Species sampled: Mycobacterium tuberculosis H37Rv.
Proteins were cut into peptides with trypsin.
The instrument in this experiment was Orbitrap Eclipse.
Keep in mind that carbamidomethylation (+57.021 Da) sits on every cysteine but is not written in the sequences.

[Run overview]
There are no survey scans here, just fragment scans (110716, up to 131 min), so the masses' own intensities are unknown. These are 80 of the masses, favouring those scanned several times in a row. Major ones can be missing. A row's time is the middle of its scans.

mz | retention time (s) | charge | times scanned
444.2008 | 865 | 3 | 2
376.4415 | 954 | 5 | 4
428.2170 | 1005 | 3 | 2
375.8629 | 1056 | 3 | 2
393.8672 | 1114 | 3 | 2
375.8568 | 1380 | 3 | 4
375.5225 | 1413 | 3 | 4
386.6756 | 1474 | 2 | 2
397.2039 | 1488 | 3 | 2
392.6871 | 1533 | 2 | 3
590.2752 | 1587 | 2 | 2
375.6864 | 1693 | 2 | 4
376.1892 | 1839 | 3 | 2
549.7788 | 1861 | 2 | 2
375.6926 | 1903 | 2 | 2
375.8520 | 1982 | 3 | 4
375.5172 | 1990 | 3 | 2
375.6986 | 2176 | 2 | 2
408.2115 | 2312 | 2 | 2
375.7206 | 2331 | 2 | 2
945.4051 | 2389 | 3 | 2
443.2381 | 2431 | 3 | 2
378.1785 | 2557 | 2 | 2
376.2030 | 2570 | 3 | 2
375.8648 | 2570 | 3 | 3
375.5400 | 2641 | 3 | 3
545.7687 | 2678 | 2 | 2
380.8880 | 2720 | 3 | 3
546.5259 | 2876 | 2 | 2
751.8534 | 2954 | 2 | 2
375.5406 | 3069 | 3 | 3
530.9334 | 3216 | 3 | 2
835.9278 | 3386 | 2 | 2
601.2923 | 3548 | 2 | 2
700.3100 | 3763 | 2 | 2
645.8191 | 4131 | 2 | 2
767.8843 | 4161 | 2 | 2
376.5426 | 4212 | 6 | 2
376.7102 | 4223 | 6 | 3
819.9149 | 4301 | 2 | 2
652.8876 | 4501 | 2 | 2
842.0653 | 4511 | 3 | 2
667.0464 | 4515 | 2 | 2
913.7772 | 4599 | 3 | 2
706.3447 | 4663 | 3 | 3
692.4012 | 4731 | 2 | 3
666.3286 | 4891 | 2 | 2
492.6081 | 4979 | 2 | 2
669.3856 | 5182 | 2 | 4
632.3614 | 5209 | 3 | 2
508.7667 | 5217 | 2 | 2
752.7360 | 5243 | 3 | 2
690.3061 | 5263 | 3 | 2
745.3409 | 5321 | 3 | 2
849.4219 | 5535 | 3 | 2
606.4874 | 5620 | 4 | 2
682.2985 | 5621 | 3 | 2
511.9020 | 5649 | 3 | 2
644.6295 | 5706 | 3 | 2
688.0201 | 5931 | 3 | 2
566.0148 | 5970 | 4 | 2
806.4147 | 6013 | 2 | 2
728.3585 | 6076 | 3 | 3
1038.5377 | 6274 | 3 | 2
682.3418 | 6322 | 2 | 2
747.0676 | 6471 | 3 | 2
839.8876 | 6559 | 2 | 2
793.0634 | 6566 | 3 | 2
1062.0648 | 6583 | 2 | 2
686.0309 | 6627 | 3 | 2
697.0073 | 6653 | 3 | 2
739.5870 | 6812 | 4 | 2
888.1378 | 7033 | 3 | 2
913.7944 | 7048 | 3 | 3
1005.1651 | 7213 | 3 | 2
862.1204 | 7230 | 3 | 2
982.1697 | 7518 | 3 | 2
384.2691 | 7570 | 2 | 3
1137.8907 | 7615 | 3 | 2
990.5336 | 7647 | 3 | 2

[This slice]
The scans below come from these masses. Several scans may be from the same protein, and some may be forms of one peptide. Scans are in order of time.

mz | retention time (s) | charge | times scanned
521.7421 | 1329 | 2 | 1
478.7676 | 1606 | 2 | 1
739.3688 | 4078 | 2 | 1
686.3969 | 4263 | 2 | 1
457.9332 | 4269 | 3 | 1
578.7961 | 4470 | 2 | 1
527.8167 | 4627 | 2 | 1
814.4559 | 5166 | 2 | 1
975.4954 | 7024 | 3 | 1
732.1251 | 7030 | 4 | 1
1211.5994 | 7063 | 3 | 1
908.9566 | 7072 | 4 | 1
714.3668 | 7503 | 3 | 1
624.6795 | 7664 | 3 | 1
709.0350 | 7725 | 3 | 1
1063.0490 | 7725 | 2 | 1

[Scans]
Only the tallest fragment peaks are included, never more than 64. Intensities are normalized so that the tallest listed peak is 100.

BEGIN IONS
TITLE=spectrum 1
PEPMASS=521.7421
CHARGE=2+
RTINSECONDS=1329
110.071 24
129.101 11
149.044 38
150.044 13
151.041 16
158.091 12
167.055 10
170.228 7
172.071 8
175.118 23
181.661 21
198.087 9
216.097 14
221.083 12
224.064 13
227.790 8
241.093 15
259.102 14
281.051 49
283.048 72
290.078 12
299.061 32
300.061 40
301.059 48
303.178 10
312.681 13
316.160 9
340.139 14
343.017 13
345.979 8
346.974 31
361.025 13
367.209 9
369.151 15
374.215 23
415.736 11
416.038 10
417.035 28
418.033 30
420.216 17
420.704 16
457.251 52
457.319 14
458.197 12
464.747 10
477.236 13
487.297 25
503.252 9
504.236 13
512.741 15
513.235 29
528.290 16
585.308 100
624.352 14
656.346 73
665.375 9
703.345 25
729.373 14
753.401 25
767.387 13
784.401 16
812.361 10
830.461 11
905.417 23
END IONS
Matched peaks:
* 513.235 = parent-NH3++
* 487.297 = y5+
* 753.401 = y7+
* 110.071 = immonium H
* 374.215 = y4+
* 175.118 = y1+
* 512.741 = parent-H2O++
* 624.352 = y6+
* 312.681 = y6++
* 158.091 = y1-NH3+
* 290.078 = b2+
* 303.178 = y3+
Ranked matches:
* CEEHLAGAR (99%)

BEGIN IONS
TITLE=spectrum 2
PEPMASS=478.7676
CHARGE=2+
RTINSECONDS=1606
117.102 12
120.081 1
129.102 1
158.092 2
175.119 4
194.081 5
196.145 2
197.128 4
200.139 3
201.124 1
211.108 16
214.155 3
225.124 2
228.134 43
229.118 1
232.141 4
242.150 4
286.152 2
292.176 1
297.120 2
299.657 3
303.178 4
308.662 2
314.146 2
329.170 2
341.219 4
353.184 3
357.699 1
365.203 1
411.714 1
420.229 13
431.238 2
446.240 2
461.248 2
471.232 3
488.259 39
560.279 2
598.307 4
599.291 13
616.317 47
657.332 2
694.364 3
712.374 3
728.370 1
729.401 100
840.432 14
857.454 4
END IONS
Matched peaks:
* 729.401 = y7+
* 616.317 = y6+
* 228.134 = b2+
* 488.259 = y5+
* 211.108 = b2-NH3+
* 840.432 = y8-NH3+
* 599.291 = y6-NH3+
* 303.178 = y3+
* 857.454 = y8+
* 242.150 = internal-QI
* 175.119 = y1+
* 232.141 = y2+
* 341.219 = b3+
* 214.155 = internal-QI-CO
* 471.232 = y5-NH3+
* 712.374 = y7-NH3+
* 200.139 = a2+
* 431.238 = y4+
* 286.152 = y3-NH3+
* 308.662 = y6++
* 158.092 = y1-NH3+
* 314.146 = internal-QGQ
* 365.203 = y7++
Ranked matches:
* VQIQGQAGR (99%)

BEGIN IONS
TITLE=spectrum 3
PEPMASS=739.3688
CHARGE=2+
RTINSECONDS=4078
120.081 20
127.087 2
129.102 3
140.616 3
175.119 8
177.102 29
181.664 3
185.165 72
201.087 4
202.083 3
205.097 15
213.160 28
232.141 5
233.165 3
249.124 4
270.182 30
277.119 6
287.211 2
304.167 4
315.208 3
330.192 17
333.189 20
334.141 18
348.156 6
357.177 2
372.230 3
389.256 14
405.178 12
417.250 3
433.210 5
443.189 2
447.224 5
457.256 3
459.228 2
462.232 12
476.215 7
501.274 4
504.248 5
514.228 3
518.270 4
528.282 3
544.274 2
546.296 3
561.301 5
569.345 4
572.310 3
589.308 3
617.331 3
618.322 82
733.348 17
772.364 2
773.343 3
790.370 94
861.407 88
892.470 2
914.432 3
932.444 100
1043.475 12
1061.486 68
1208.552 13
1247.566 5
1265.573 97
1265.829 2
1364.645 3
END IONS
Matched peaks:
* 932.444 = y10+
* 1265.573 = y13+
* 790.370 = y8+
* 861.407 = y9+
* 618.322 = y6+
* 185.165 = a2+
* 1061.486 = y11+
* 270.182 = b3+
* 177.102 = internal-GF-CO
* 213.160 = b2+
* 120.081 = immonium F
* 333.189 = y3+
* 334.141 = internal-GFE
* 733.348 = y7+
* 205.097 = internal-GF
* 389.256 = a4+
* 1208.552 = y12+
* 1043.475 = y11-H2O+
* 405.178 = internal-GFEA
* 462.232 = y4+
* 175.119 = y1+
* 277.119 = internal-FE
* 348.156 = internal-FEA
* 433.210 = internal-VGFE
* 1247.566 = y13-H2O+
* 232.141 = y2+
* 561.301 = y5+
* 201.087 = internal-EA
* 304.167 = internal-VGF
* 249.124 = internal-FE-CO
* 417.250 = b4+
* 617.331 = b6+
* 914.432 = y10-H2O+
* 773.343 = y8-NH3+
* 546.296 = b5+
* 1364.645 = y14+
* 528.282 = b5-H2O+
* 544.274 = y5-NH3+
* 772.364 = y8-H2O+
Ranked matches:
* LVGFEAAGDGVETGR (99%)

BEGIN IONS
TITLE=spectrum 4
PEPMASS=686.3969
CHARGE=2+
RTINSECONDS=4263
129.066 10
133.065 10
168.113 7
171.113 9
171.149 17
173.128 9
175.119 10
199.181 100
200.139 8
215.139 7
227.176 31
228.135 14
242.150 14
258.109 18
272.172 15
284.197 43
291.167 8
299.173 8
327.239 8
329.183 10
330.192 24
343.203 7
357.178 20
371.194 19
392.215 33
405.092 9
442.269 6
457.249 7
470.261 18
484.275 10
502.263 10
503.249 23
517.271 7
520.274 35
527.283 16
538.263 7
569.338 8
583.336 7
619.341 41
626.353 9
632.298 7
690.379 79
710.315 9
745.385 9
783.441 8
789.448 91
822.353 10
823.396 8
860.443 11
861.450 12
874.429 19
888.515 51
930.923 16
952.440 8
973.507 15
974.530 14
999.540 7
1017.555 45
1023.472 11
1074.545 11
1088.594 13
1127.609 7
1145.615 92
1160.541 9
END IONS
Matched peaks:
* 199.181 = a2+
* 1145.615 = y12+
* 789.448 = y8+
* 690.379 = y7+
* 888.515 = y9+
* 1017.555 = y10+
* 284.197 = b3+
* 619.341 = y6+
* 520.274 = y5+
* 392.215 = y4+
* 227.176 = b2+
* 503.249 = y5-NH3+
* 357.178 = internal-GAEV
* 371.194 = internal-LGAE
* 258.109 = internal-GAE
* 242.150 = internal-LGA
* 1088.594 = y11+
* 484.275 = b5+
* 502.263 = y5-H2O+
* 129.066 = internal-GA
* 329.183 = internal-VQT
* 291.167 = y3+
* 1127.609 = y12-H2O+
* 999.540 = y10-H2O+
Ranked matches:
* LLGAEVVAVQTGSK (99%)
Another precursor seems to contribute: GLGATVELDGDVAR, charge 2, m/z 686.86; its peaks: b2+ 171.113, y1+ 175.119, b3+ 228.135, b4+ 299.173, y5+ 517.271, y6+ 632.298, y7+ 745.385, y8+ 874.429, y10+ 1074.545

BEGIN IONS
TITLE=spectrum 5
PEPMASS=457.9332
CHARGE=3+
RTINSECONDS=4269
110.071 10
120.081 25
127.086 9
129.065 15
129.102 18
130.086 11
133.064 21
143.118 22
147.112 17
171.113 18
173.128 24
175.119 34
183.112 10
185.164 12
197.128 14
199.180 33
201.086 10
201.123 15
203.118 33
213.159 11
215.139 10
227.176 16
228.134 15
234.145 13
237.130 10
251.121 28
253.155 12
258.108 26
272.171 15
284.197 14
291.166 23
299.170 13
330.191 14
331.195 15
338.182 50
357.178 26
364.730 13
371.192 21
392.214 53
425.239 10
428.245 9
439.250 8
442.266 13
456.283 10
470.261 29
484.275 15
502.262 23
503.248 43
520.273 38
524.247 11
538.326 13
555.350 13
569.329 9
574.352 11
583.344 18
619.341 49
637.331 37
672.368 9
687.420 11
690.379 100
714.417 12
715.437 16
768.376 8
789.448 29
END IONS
The same neutral mass as scan 4, in a different charge state and at about the same time. Shared peaks include that scan's b3+, b5+, y3+, y4+, y5+, y6+, y7+ and y8+.
Matched peaks:
* 690.379 = y7+
* 392.214 = y4+
* 619.341 = y6+
* 503.248 = y5-NH3+
* 520.273 = y5+
* 199.180 = a2+
* 789.448 = y8+
* 258.108 = internal-GAE
* 357.178 = internal-GAEV
* 502.262 = y5-H2O+
* 291.166 = y3+
* 371.192 = internal-LGAE
* 583.344 = b6+
* 129.102 = y1-H2O+
* 147.112 = y1+
* 227.176 = b2+
* 484.275 = b5+
* 284.197 = b3+
* 555.350 = a6+
* 234.145 = y2+
* 299.170 = internal-AVQ
* 130.086 = y1-NH3+
* 456.283 = a5+
* 672.368 = y7-H2O+
Ranked matches:
* LLGAEVVAVQTGSK (99%)

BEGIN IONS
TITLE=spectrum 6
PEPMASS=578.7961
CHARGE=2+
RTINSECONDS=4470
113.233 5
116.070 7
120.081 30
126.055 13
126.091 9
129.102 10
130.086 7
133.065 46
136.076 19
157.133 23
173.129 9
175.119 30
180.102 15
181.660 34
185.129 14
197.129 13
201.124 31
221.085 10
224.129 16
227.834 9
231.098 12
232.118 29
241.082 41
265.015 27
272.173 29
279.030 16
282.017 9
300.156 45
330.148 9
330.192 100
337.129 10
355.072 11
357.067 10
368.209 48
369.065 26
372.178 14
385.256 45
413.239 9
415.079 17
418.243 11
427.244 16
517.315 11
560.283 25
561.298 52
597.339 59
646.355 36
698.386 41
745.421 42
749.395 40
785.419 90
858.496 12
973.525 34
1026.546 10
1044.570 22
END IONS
Matched peaks:
* 785.419 = y7+
* 597.339 = y5+
* 385.256 = y3+
* 698.386 = y6+
* 241.082 = b2-H2O+
* 175.119 = y1+
* 272.173 = y2+
* 372.178 = b3+
* 231.098 = a2+
* 116.070 = a1+
Ranked matches:
* [+42.0106]-TDLSTPDLPR (99%)
Another precursor seems to contribute: IADLVEVAATR, charge 2, m/z 579.33; its peaks: b2+ 185.129, b3+ 300.156, b4+ 413.239, y4+ 418.243, y5+ 517.315, y6+ 646.355, y7+ 745.421, y10+ 1044.570

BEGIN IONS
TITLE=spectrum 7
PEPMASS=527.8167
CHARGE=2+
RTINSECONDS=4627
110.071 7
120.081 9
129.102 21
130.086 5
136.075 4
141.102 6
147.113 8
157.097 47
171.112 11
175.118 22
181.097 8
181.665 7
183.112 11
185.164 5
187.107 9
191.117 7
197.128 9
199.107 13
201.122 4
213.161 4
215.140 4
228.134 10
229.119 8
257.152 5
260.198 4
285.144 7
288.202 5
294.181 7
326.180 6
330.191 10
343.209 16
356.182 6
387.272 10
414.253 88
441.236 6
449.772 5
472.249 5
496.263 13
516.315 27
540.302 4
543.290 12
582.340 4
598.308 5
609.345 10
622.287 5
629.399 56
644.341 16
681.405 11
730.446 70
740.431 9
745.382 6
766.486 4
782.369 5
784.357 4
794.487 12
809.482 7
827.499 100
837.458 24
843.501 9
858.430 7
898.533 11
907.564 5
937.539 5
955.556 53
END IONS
Matched peaks:
* 827.499 = y7+
* 414.253 = y7++
* 730.446 = y6+
* 629.399 = y5+
* 955.556 = y9+
* 157.097 = b2+
* 516.315 = y4+
* 175.118 = y1+
* 129.102 = a2+
* 199.107 = internal-PT
* 898.533 = y8+
* 171.112 = internal-PT-CO
* 228.134 = b3+
* 387.272 = y3+
* 197.128 = internal-TL-H2O
* 229.119 = internal-EV
* 181.097 = internal-PT-H2O
* 809.482 = y7-H2O+
* 441.236 = internal-PTLE
* 185.164 = internal-VL-CO
* 449.772 = y8++
* 288.202 = y2+
* 937.539 = y9-H2O+
* 201.122 = internal-EV-CO
* 215.140 = internal-TL
* 213.161 = internal-VL
* 540.302 = internal-PTLEV
Ranked matches:
* VGAPTLEVLR (99%)
Another precursor seems to contribute: RPQNLLDVTAEPAR, charge 3, m/z 527.29; its peaks: y3+ 343.209, y4+ 472.249, b4+ 496.263, y5+ 543.290, b5+ 609.345, y6+ 644.341, b7+ 837.458, y8+ 858.430

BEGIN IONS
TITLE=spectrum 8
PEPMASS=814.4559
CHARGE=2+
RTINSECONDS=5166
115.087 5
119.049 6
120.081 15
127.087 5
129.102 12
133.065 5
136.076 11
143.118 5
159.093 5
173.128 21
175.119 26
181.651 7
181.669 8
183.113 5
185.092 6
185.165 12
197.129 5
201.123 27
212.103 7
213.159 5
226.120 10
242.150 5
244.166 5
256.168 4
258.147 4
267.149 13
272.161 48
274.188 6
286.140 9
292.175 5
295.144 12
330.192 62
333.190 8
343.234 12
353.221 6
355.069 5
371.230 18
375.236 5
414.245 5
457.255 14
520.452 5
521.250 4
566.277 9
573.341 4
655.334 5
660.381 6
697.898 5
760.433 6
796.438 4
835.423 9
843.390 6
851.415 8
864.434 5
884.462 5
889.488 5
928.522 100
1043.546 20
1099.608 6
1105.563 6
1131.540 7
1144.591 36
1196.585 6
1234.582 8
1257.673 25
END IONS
Matched peaks:
* 928.522 = y9+
* 272.161 = b3+
* 1144.591 = y11+
* 201.123 = b2+
* 175.119 = y1+
* 1257.673 = y12+
* 173.128 = a2+
* 1043.546 = y10+
* 371.230 = b4+
* 185.165 = internal-VI-CO
* 343.234 = a4+
* 274.188 = y2+
* 353.221 = b4-H2O+
* 760.433 = y7+
* 375.236 = y3+
* 213.159 = internal-VI
* 183.113 = b2-H2O+
* 244.166 = a3+
* 258.147 = internal-ASV
Ranked matches:
* SLAVITDPASVQATVR (99%)

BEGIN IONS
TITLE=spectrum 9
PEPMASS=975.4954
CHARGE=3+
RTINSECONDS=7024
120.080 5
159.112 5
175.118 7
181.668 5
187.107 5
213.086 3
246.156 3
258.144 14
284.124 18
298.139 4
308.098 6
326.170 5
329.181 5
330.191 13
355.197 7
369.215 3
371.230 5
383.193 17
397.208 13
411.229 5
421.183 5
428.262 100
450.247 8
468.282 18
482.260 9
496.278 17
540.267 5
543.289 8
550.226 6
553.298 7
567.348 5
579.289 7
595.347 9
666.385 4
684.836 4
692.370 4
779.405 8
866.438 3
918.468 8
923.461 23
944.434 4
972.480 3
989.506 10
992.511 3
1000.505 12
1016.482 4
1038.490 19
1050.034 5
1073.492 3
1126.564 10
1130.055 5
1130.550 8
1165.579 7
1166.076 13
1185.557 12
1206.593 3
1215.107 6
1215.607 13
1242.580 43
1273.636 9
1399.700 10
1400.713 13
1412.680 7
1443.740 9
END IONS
Matched peaks:
* 428.262 = y4+
* 284.124 = internal-PDA
* 468.282 = a5+
* 383.193 = internal-PDAV
* 496.278 = b5+
* 397.208 = b4+
* 1215.607 = y24++ isotope
* 1166.076 = y23++ isotope
* 1000.505 = y20++
* 1126.564 = y10+
* 989.506 = y9+
* 482.260 = internal-PDAVV
* 1273.636 = y11+
* 595.347 = b6+
* 1443.740 = y13+
* 1130.550 = y22++ isotope
* 918.468 = y8+
* 543.289 = y5+
* 1165.579 = y23++
* 553.298 = internal-PDAVVA
* 175.118 = y1+
* 1215.107 = y24++
* 1130.055 = y22++
* 1050.034 = y21++
* 326.170 = b3+
* 120.080 = immonium F
* 567.348 = a6+
* 666.385 = b7+
* 213.086 = internal-PD
* 369.215 = a4+
* 972.480 = y9-NH3+
* 1206.593 = y24-NH3++
Ranked matches:
* LPDAVVACVGGGSNAIGIFHAFLDDPGVR (99%)
Another precursor seems to contribute: SVAIAPAELEGAFEEGIGFDGSSIEGFAR, charge 3, m/z 976.14; its peaks: b2+ 187.107, y2+ 246.156, b3+ 258.144, b4+ 371.230, y4+ 450.247, y5+ 579.289, y6+ 692.370, y7+ 779.405, y8+ 866.438, y9+ 923.461, y10+ 1038.490, y11+ 1185.557, y12+ 1242.580, y14+ 1412.680

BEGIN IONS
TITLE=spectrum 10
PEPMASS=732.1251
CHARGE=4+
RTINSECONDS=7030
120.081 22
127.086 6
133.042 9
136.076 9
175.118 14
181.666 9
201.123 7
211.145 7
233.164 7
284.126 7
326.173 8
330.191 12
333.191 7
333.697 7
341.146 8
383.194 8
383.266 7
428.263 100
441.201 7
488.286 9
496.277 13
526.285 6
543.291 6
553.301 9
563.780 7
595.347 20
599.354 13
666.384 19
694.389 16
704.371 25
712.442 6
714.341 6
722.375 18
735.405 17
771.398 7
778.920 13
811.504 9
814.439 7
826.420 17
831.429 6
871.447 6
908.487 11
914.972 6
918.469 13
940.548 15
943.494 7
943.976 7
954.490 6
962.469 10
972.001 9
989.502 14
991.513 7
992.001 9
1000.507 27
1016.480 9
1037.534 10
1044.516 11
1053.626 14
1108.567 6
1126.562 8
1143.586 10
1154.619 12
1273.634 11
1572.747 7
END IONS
Matched peaks:
* 428.263 = y4+
* 1000.507 = y20++
* 120.081 = immonium F
* 595.347 = b6+
* 666.384 = b7+
* 722.375 = y13++
* 826.420 = b8+
* 175.118 = y1+
* 989.502 = y9+
* 778.920 = y14++
* 918.469 = y8+
* 496.277 = b5+
* 1273.634 = y11+
* 972.001 = y19++
* 553.301 = internal-PDAVVA
* 133.042 = immonium C(cam)
* 992.001 = y20-NH3++
* 1126.562 = y10+
* 383.194 = internal-PDAV
* 326.173 = b3+
* 441.201 = internal-LDDP
* 771.398 = y7+
* 814.439 = y15++
* 211.145 = b2+
* 284.126 = internal-PDA
* 991.513 = y20-H2O++
* 563.780 = y10++
* 943.494 = y18++
* 1108.567 = y10-H2O+
* 543.291 = y5+
* 914.972 = y17++
* 871.447 = y16++
Ranked matches:
* LPDAVVACVGGGSNAIGIFHAFLDDPGVR picked at isotope +1 (99%)

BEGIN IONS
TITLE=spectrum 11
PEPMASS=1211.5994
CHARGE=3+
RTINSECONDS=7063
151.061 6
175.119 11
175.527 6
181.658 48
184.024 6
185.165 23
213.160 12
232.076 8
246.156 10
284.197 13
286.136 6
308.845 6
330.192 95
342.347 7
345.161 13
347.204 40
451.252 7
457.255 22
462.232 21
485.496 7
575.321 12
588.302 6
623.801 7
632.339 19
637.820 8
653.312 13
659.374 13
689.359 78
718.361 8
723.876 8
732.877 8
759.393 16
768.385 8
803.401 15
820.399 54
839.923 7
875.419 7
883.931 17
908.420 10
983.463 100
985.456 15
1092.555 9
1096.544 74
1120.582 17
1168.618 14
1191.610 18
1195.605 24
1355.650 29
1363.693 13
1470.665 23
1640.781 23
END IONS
Matched peaks:
* 983.463 = y9+
* 689.359 = y7+
* 1096.544 = y10+
* 820.399 = y8+
* 347.204 = y3+
* 1355.650 = y12+
* 1195.605 = y11+
* 1470.665 = y13+
* 185.165 = a2+
* 1640.781 = y15+
* 462.232 = y4+
* 632.339 = y6+
* 1191.610 = b13+
* 1120.582 = b12+
* 883.931 = b19++
* 759.393 = b17-H2O++
* 345.161 = internal-CAL
* 1363.693 = b15+
* 284.197 = b3+
* 575.321 = y5+
* 213.160 = b2+
* 175.119 = y1+
* 246.156 = y2+
* 723.876 = b16-H2O++
* 732.877 = b16++
* 768.385 = b17++
* 637.820 = b14-H2O++
* 232.076 = internal-AC
* 875.419 = b19-NH3++
Ranked matches:
* VIAETGAGQHGVATATACALLGLDCVIYMGGIDTAR (99%)

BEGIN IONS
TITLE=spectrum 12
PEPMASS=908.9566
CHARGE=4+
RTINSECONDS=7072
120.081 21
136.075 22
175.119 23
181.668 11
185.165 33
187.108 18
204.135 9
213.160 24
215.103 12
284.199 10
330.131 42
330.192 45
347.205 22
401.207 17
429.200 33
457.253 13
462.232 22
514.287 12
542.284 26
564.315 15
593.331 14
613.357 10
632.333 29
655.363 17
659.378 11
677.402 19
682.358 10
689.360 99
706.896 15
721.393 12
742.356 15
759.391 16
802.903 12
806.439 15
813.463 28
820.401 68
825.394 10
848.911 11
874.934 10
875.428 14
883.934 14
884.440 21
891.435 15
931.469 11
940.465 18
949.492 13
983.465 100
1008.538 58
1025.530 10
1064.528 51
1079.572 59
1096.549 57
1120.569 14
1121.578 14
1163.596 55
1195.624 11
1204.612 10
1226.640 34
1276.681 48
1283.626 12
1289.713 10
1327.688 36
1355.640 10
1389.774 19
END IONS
The same neutral mass as scan 11, at another charge and at about the same time. Recurring here: scan 11's y4+, y6+, y7+, y8+, y9+, y10+, y11+ and y12+.
Matched peaks:
* 983.465 = y9+
* 689.360 = y7+
* 820.401 = y8+
* 1096.549 = y10+
* 185.165 = a2+
* 632.333 = y6+
* 213.160 = b2+
* 175.119 = y1+
* 347.205 = y3+
* 462.232 = y4+
* 136.075 = immonium Y
* 884.440 = b19++ isotope
* 940.465 = b20++
* 401.207 = internal-IDTA
* 759.391 = b17-H2O++
* 1121.578 = b12+ isotope
* 883.934 = b19++
* 875.428 = b19-NH3++
* 1120.569 = b12+
* 514.287 = b5+
* 1195.624 = y11+
* 931.469 = b20-H2O++
* 1025.530 = b22++
* 284.199 = b3+
* 874.934 = b19-H2O++
* 682.358 = b15++
* 1355.640 = y12+
Ranked matches:
* VIAETGAGQHGVATATACALLGLDCVIYMGGIDTAR (99%)

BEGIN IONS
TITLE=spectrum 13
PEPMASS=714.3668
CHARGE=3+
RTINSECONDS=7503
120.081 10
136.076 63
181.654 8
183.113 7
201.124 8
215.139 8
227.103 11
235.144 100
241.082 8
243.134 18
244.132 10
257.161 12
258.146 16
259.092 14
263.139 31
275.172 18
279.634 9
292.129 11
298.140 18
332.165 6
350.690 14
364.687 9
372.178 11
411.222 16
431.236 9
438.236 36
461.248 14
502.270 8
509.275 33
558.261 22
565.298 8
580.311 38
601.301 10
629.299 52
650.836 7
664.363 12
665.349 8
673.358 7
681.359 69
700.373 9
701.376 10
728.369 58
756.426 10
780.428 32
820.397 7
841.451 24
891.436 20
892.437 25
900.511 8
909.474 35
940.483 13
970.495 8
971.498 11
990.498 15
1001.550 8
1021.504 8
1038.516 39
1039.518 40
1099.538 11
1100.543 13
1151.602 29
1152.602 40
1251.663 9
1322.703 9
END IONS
Matched peaks:
* 235.144 = a2+
* 681.359 = y6+
* 136.076 = immonium Y
* 629.299 = internal-PEALM[+15.9949]A
* 1039.518 = y9+ isotope
* 1152.602 = y10+ isotope
* 1038.516 = y9+
* 580.311 = y5+
* 438.236 = y3+
* 909.474 = y8+
* 509.275 = y4+
* 780.428 = y7+
* 263.139 = b2+
* 1151.602 = y10+
* 892.437 = y8-NH3+
* 558.261 = internal-PEALM[+15.9949]
* 891.436 = b8+
* 243.134 = internal-IE
* 298.140 = internal-PEA
* 275.172 = y2+
* 411.222 = internal-PEAL
* 258.146 = y2-NH3+
* 990.498 = b9+
* 259.092 = internal-EE
* 257.161 = y2-H2O+
* 292.129 = internal-YQ
* 372.178 = internal-IEE
* 227.103 = internal-PE
* 244.132 = internal-TAA
* 431.236 = internal-LM[+15.9949]AV
* 215.139 = internal-IE-CO
* 201.124 = internal-VT
* 241.082 = internal-EE-H2O
* 673.358 = b6+
* 820.397 = b7+
* 183.113 = internal-VT-H2O
* 332.165 = internal-ALM[+15.9949]
Ranked matches:
* YVPEALM[+15.9949]AVIEEVTAAYQK (99%)

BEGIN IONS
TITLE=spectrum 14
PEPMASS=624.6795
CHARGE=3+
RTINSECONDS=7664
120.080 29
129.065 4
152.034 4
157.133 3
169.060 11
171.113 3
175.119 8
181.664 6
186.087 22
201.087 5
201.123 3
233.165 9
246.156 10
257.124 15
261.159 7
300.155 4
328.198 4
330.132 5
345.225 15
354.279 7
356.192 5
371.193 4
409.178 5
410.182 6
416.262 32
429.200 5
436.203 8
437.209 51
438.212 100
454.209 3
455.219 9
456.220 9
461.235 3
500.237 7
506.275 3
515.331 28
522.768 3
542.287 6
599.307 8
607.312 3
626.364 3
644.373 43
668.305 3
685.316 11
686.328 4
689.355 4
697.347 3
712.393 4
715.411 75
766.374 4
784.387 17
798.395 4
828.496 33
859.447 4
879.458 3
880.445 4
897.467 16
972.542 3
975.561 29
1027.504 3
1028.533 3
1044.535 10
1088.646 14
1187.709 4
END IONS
Matched peaks:
* 715.411 = y7+
* 644.373 = y6+
* 828.496 = y8+
* 416.262 = y4+
* 975.561 = y9+
* 120.080 = immonium F
* 515.331 = y5+
* 186.087 = b2+
* 784.387 = b8+
* 897.467 = b9+
* 257.124 = b3+
* 345.225 = y3+
* 1088.646 = y10+
* 685.316 = b7+
* 169.060 = b2-NH3+
* 1044.535 = b10+
* 246.156 = y2+
* 233.165 = internal-LF-CO
* 175.119 = y1+
* 261.159 = internal-LF
* 201.087 = internal-EA
* 429.200 = internal-AVEE
* 330.132 = internal-EEA
* 356.192 = b4+
* 328.198 = y3-NH3+
* 300.155 = internal-AVE
* 1187.709 = y11+
* 766.374 = b8-H2O+
* 880.445 = b9-NH3+
* 371.193 = internal-AEVA
* 626.364 = y6-H2O+
* 879.458 = b9-H2O+
* 171.113 = internal-AV
* 1027.504 = b10-NH3+
Ranked matches:
* GQAVEEAVLFLAEVAVAR (99%)

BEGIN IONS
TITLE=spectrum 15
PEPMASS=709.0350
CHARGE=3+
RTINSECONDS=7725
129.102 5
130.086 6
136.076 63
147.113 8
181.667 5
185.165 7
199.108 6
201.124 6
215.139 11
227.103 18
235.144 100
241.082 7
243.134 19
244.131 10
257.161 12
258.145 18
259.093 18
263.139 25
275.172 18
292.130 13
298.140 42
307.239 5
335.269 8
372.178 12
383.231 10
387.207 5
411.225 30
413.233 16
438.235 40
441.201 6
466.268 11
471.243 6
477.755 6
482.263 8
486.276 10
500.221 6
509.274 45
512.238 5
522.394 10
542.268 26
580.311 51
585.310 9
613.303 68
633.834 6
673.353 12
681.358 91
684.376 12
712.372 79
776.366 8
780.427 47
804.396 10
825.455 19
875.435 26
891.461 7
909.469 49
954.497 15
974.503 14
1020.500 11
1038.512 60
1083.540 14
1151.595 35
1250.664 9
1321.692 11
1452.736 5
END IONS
Against scan 13, the neutral mass is about 16.00 Da lighter. Shared peaks include that scan's y3+, y4+, y5+, y6+, y7+, y8+, y9+ and y10+. Shifted by that mass: that scan's b7+ to 804.396, b8+ to 875.435, b9+ to 974.503.
Matched peaks:
* 235.144 = a2+
* 681.358 = y6+
* 613.303 = internal-PEALMA
* 136.076 = immonium Y
* 1038.512 = y9+
* 580.311 = y5+
* 909.469 = y8+
* 780.427 = y7+
* 509.274 = y4+
* 298.140 = internal-PEA
* 438.235 = y3+
* 1151.595 = y10+
* 411.225 = internal-PEAL
* 542.268 = internal-PEALM
* 875.435 = b8+
* 263.139 = b2+
* 243.134 = internal-IE
* 259.093 = internal-EE
* 275.172 = y2+
* 227.103 = internal-PE
* 258.145 = y2-NH3+
* 974.503 = b9+
* 292.130 = internal-YQ
* 372.178 = internal-IEE
* 257.161 = y2-H2O+
* 673.353 = b6+
* 215.139 = internal-IE-CO
* 1321.692 = y12+
* 1020.500 = y9-H2O+
* 244.131 = internal-TAA
* 804.396 = b7+
* 1250.664 = y11+
* 147.113 = y1+
* 891.461 = y8-H2O+
* 241.082 = internal-EE-H2O
* 199.108 = internal-PE-CO
* 201.124 = internal-VT
* 471.243 = internal-VIEE
* 130.086 = y1-NH3+
* 1452.736 = y13+
* 387.207 = internal-ALMA
* 129.102 = y1-H2O+
Ranked matches:
* YVPEALMAVIEEVTAAYQK (99%)

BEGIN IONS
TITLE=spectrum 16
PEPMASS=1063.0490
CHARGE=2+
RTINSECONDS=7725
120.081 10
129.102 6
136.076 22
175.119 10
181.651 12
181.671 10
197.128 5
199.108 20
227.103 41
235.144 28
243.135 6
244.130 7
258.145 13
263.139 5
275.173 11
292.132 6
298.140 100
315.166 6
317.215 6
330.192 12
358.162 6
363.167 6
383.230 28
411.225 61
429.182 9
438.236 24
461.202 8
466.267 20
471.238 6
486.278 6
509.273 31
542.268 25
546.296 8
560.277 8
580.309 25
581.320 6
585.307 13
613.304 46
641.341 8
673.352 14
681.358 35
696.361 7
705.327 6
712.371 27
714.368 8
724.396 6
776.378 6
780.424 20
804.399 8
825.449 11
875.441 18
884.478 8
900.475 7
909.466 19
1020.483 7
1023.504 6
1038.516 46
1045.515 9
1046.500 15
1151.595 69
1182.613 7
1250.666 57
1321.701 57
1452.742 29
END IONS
The same neutral mass as scan 15, at another charge and at about the same time. Shared peaks include that scan's y6+, y7+, y8+, y9+, y10+, y11+, y12+ and y13+.
Matched peaks:
* 298.140 = internal-PEA
* 1151.595 = y10+
* 411.225 = internal-PEAL
* 1321.701 = y12+
* 1250.666 = y11+
* 1038.516 = y9+
* 613.304 = internal-PEALMA
* 227.103 = internal-PE
* 681.358 = y6+
* 509.273 = y4+
* 1452.742 = y13+
* 235.144 = a2+
* 542.268 = b5-H2O+
* 580.309 = y5+
* 438.236 = y3+
* 136.076 = immonium Y
* 780.424 = y7+
* 199.108 = internal-PE-CO
* 909.466 = y8+
* 875.441 = b8+
* 673.352 = b6+
* 258.145 = y2-NH3+
* 275.173 = y2+
* 560.277 = b5+
* 804.399 = b7+
* 244.130 = internal-TAA
* 129.102 = y1-H2O+
* 292.132 = internal-YQ
* 243.135 = internal-IE
* 358.162 = internal-EEV
* 363.167 = internal-AYQ
* 263.139 = b2+
* 197.128 = internal-VP
Ranked matches:
* YVPEALMAVIEEVTAAYQK (99%)

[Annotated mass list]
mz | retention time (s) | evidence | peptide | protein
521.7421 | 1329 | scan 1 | CEEHLAGAR | xseB
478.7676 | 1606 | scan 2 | VQIQGQAGR | trpB
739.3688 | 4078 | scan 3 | LVGFEAAGDGVETGR | trpB
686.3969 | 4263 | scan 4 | LLGAEVVAVQTGSK | trpB
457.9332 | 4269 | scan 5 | LLGAEVVAVQTGSK | trpB
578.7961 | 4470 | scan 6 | [+42.0106]-TDLSTPDLPR | trpB
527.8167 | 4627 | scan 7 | VGAPTLEVLR | atpFH
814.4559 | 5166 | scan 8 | SLAVITDPASVQATVR | Conserved protein (P95148)
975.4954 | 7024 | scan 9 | LPDAVVACVGGGSNAIGIFHAFLDDPGVR | trpB
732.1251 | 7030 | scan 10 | LPDAVVACVGGGSNAIGIFHAFLDDPGVR picked at isotope +1 | trpB
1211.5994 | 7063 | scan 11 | VIAETGAGQHGVATATACALLGLDCVIYMGGIDTAR | trpB
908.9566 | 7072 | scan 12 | VIAETGAGQHGVATATACALLGLDCVIYMGGIDTAR | trpB
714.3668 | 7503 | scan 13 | YVPEALM[+15.9949]AVIEEVTAAYQK | trpB
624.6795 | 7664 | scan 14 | GQAVEEAVLFLAEVAVAR | atpFH
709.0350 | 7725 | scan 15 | YVPEALMAVIEEVTAAYQK | trpB
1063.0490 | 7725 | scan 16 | YVPEALMAVIEEVTAAYQK | trpB

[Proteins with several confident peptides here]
- Scans 2, 3, 4, 5, 6, 9, 10, 11, 12, 13, 15 and 16: 7 peptides of Tryptophan synthase beta chain (trpB, P9WFX9). These scans cover residues 2-11, 40-58, 131-166, 176-189 and 239-291 of its 421 residues.
- Scans 7 and 14: 2 peptides of ATP synthase subunit b-delta (atpFH, P9WPV3). These scans cover residues 245-254 and 355-372 of its 446 residues.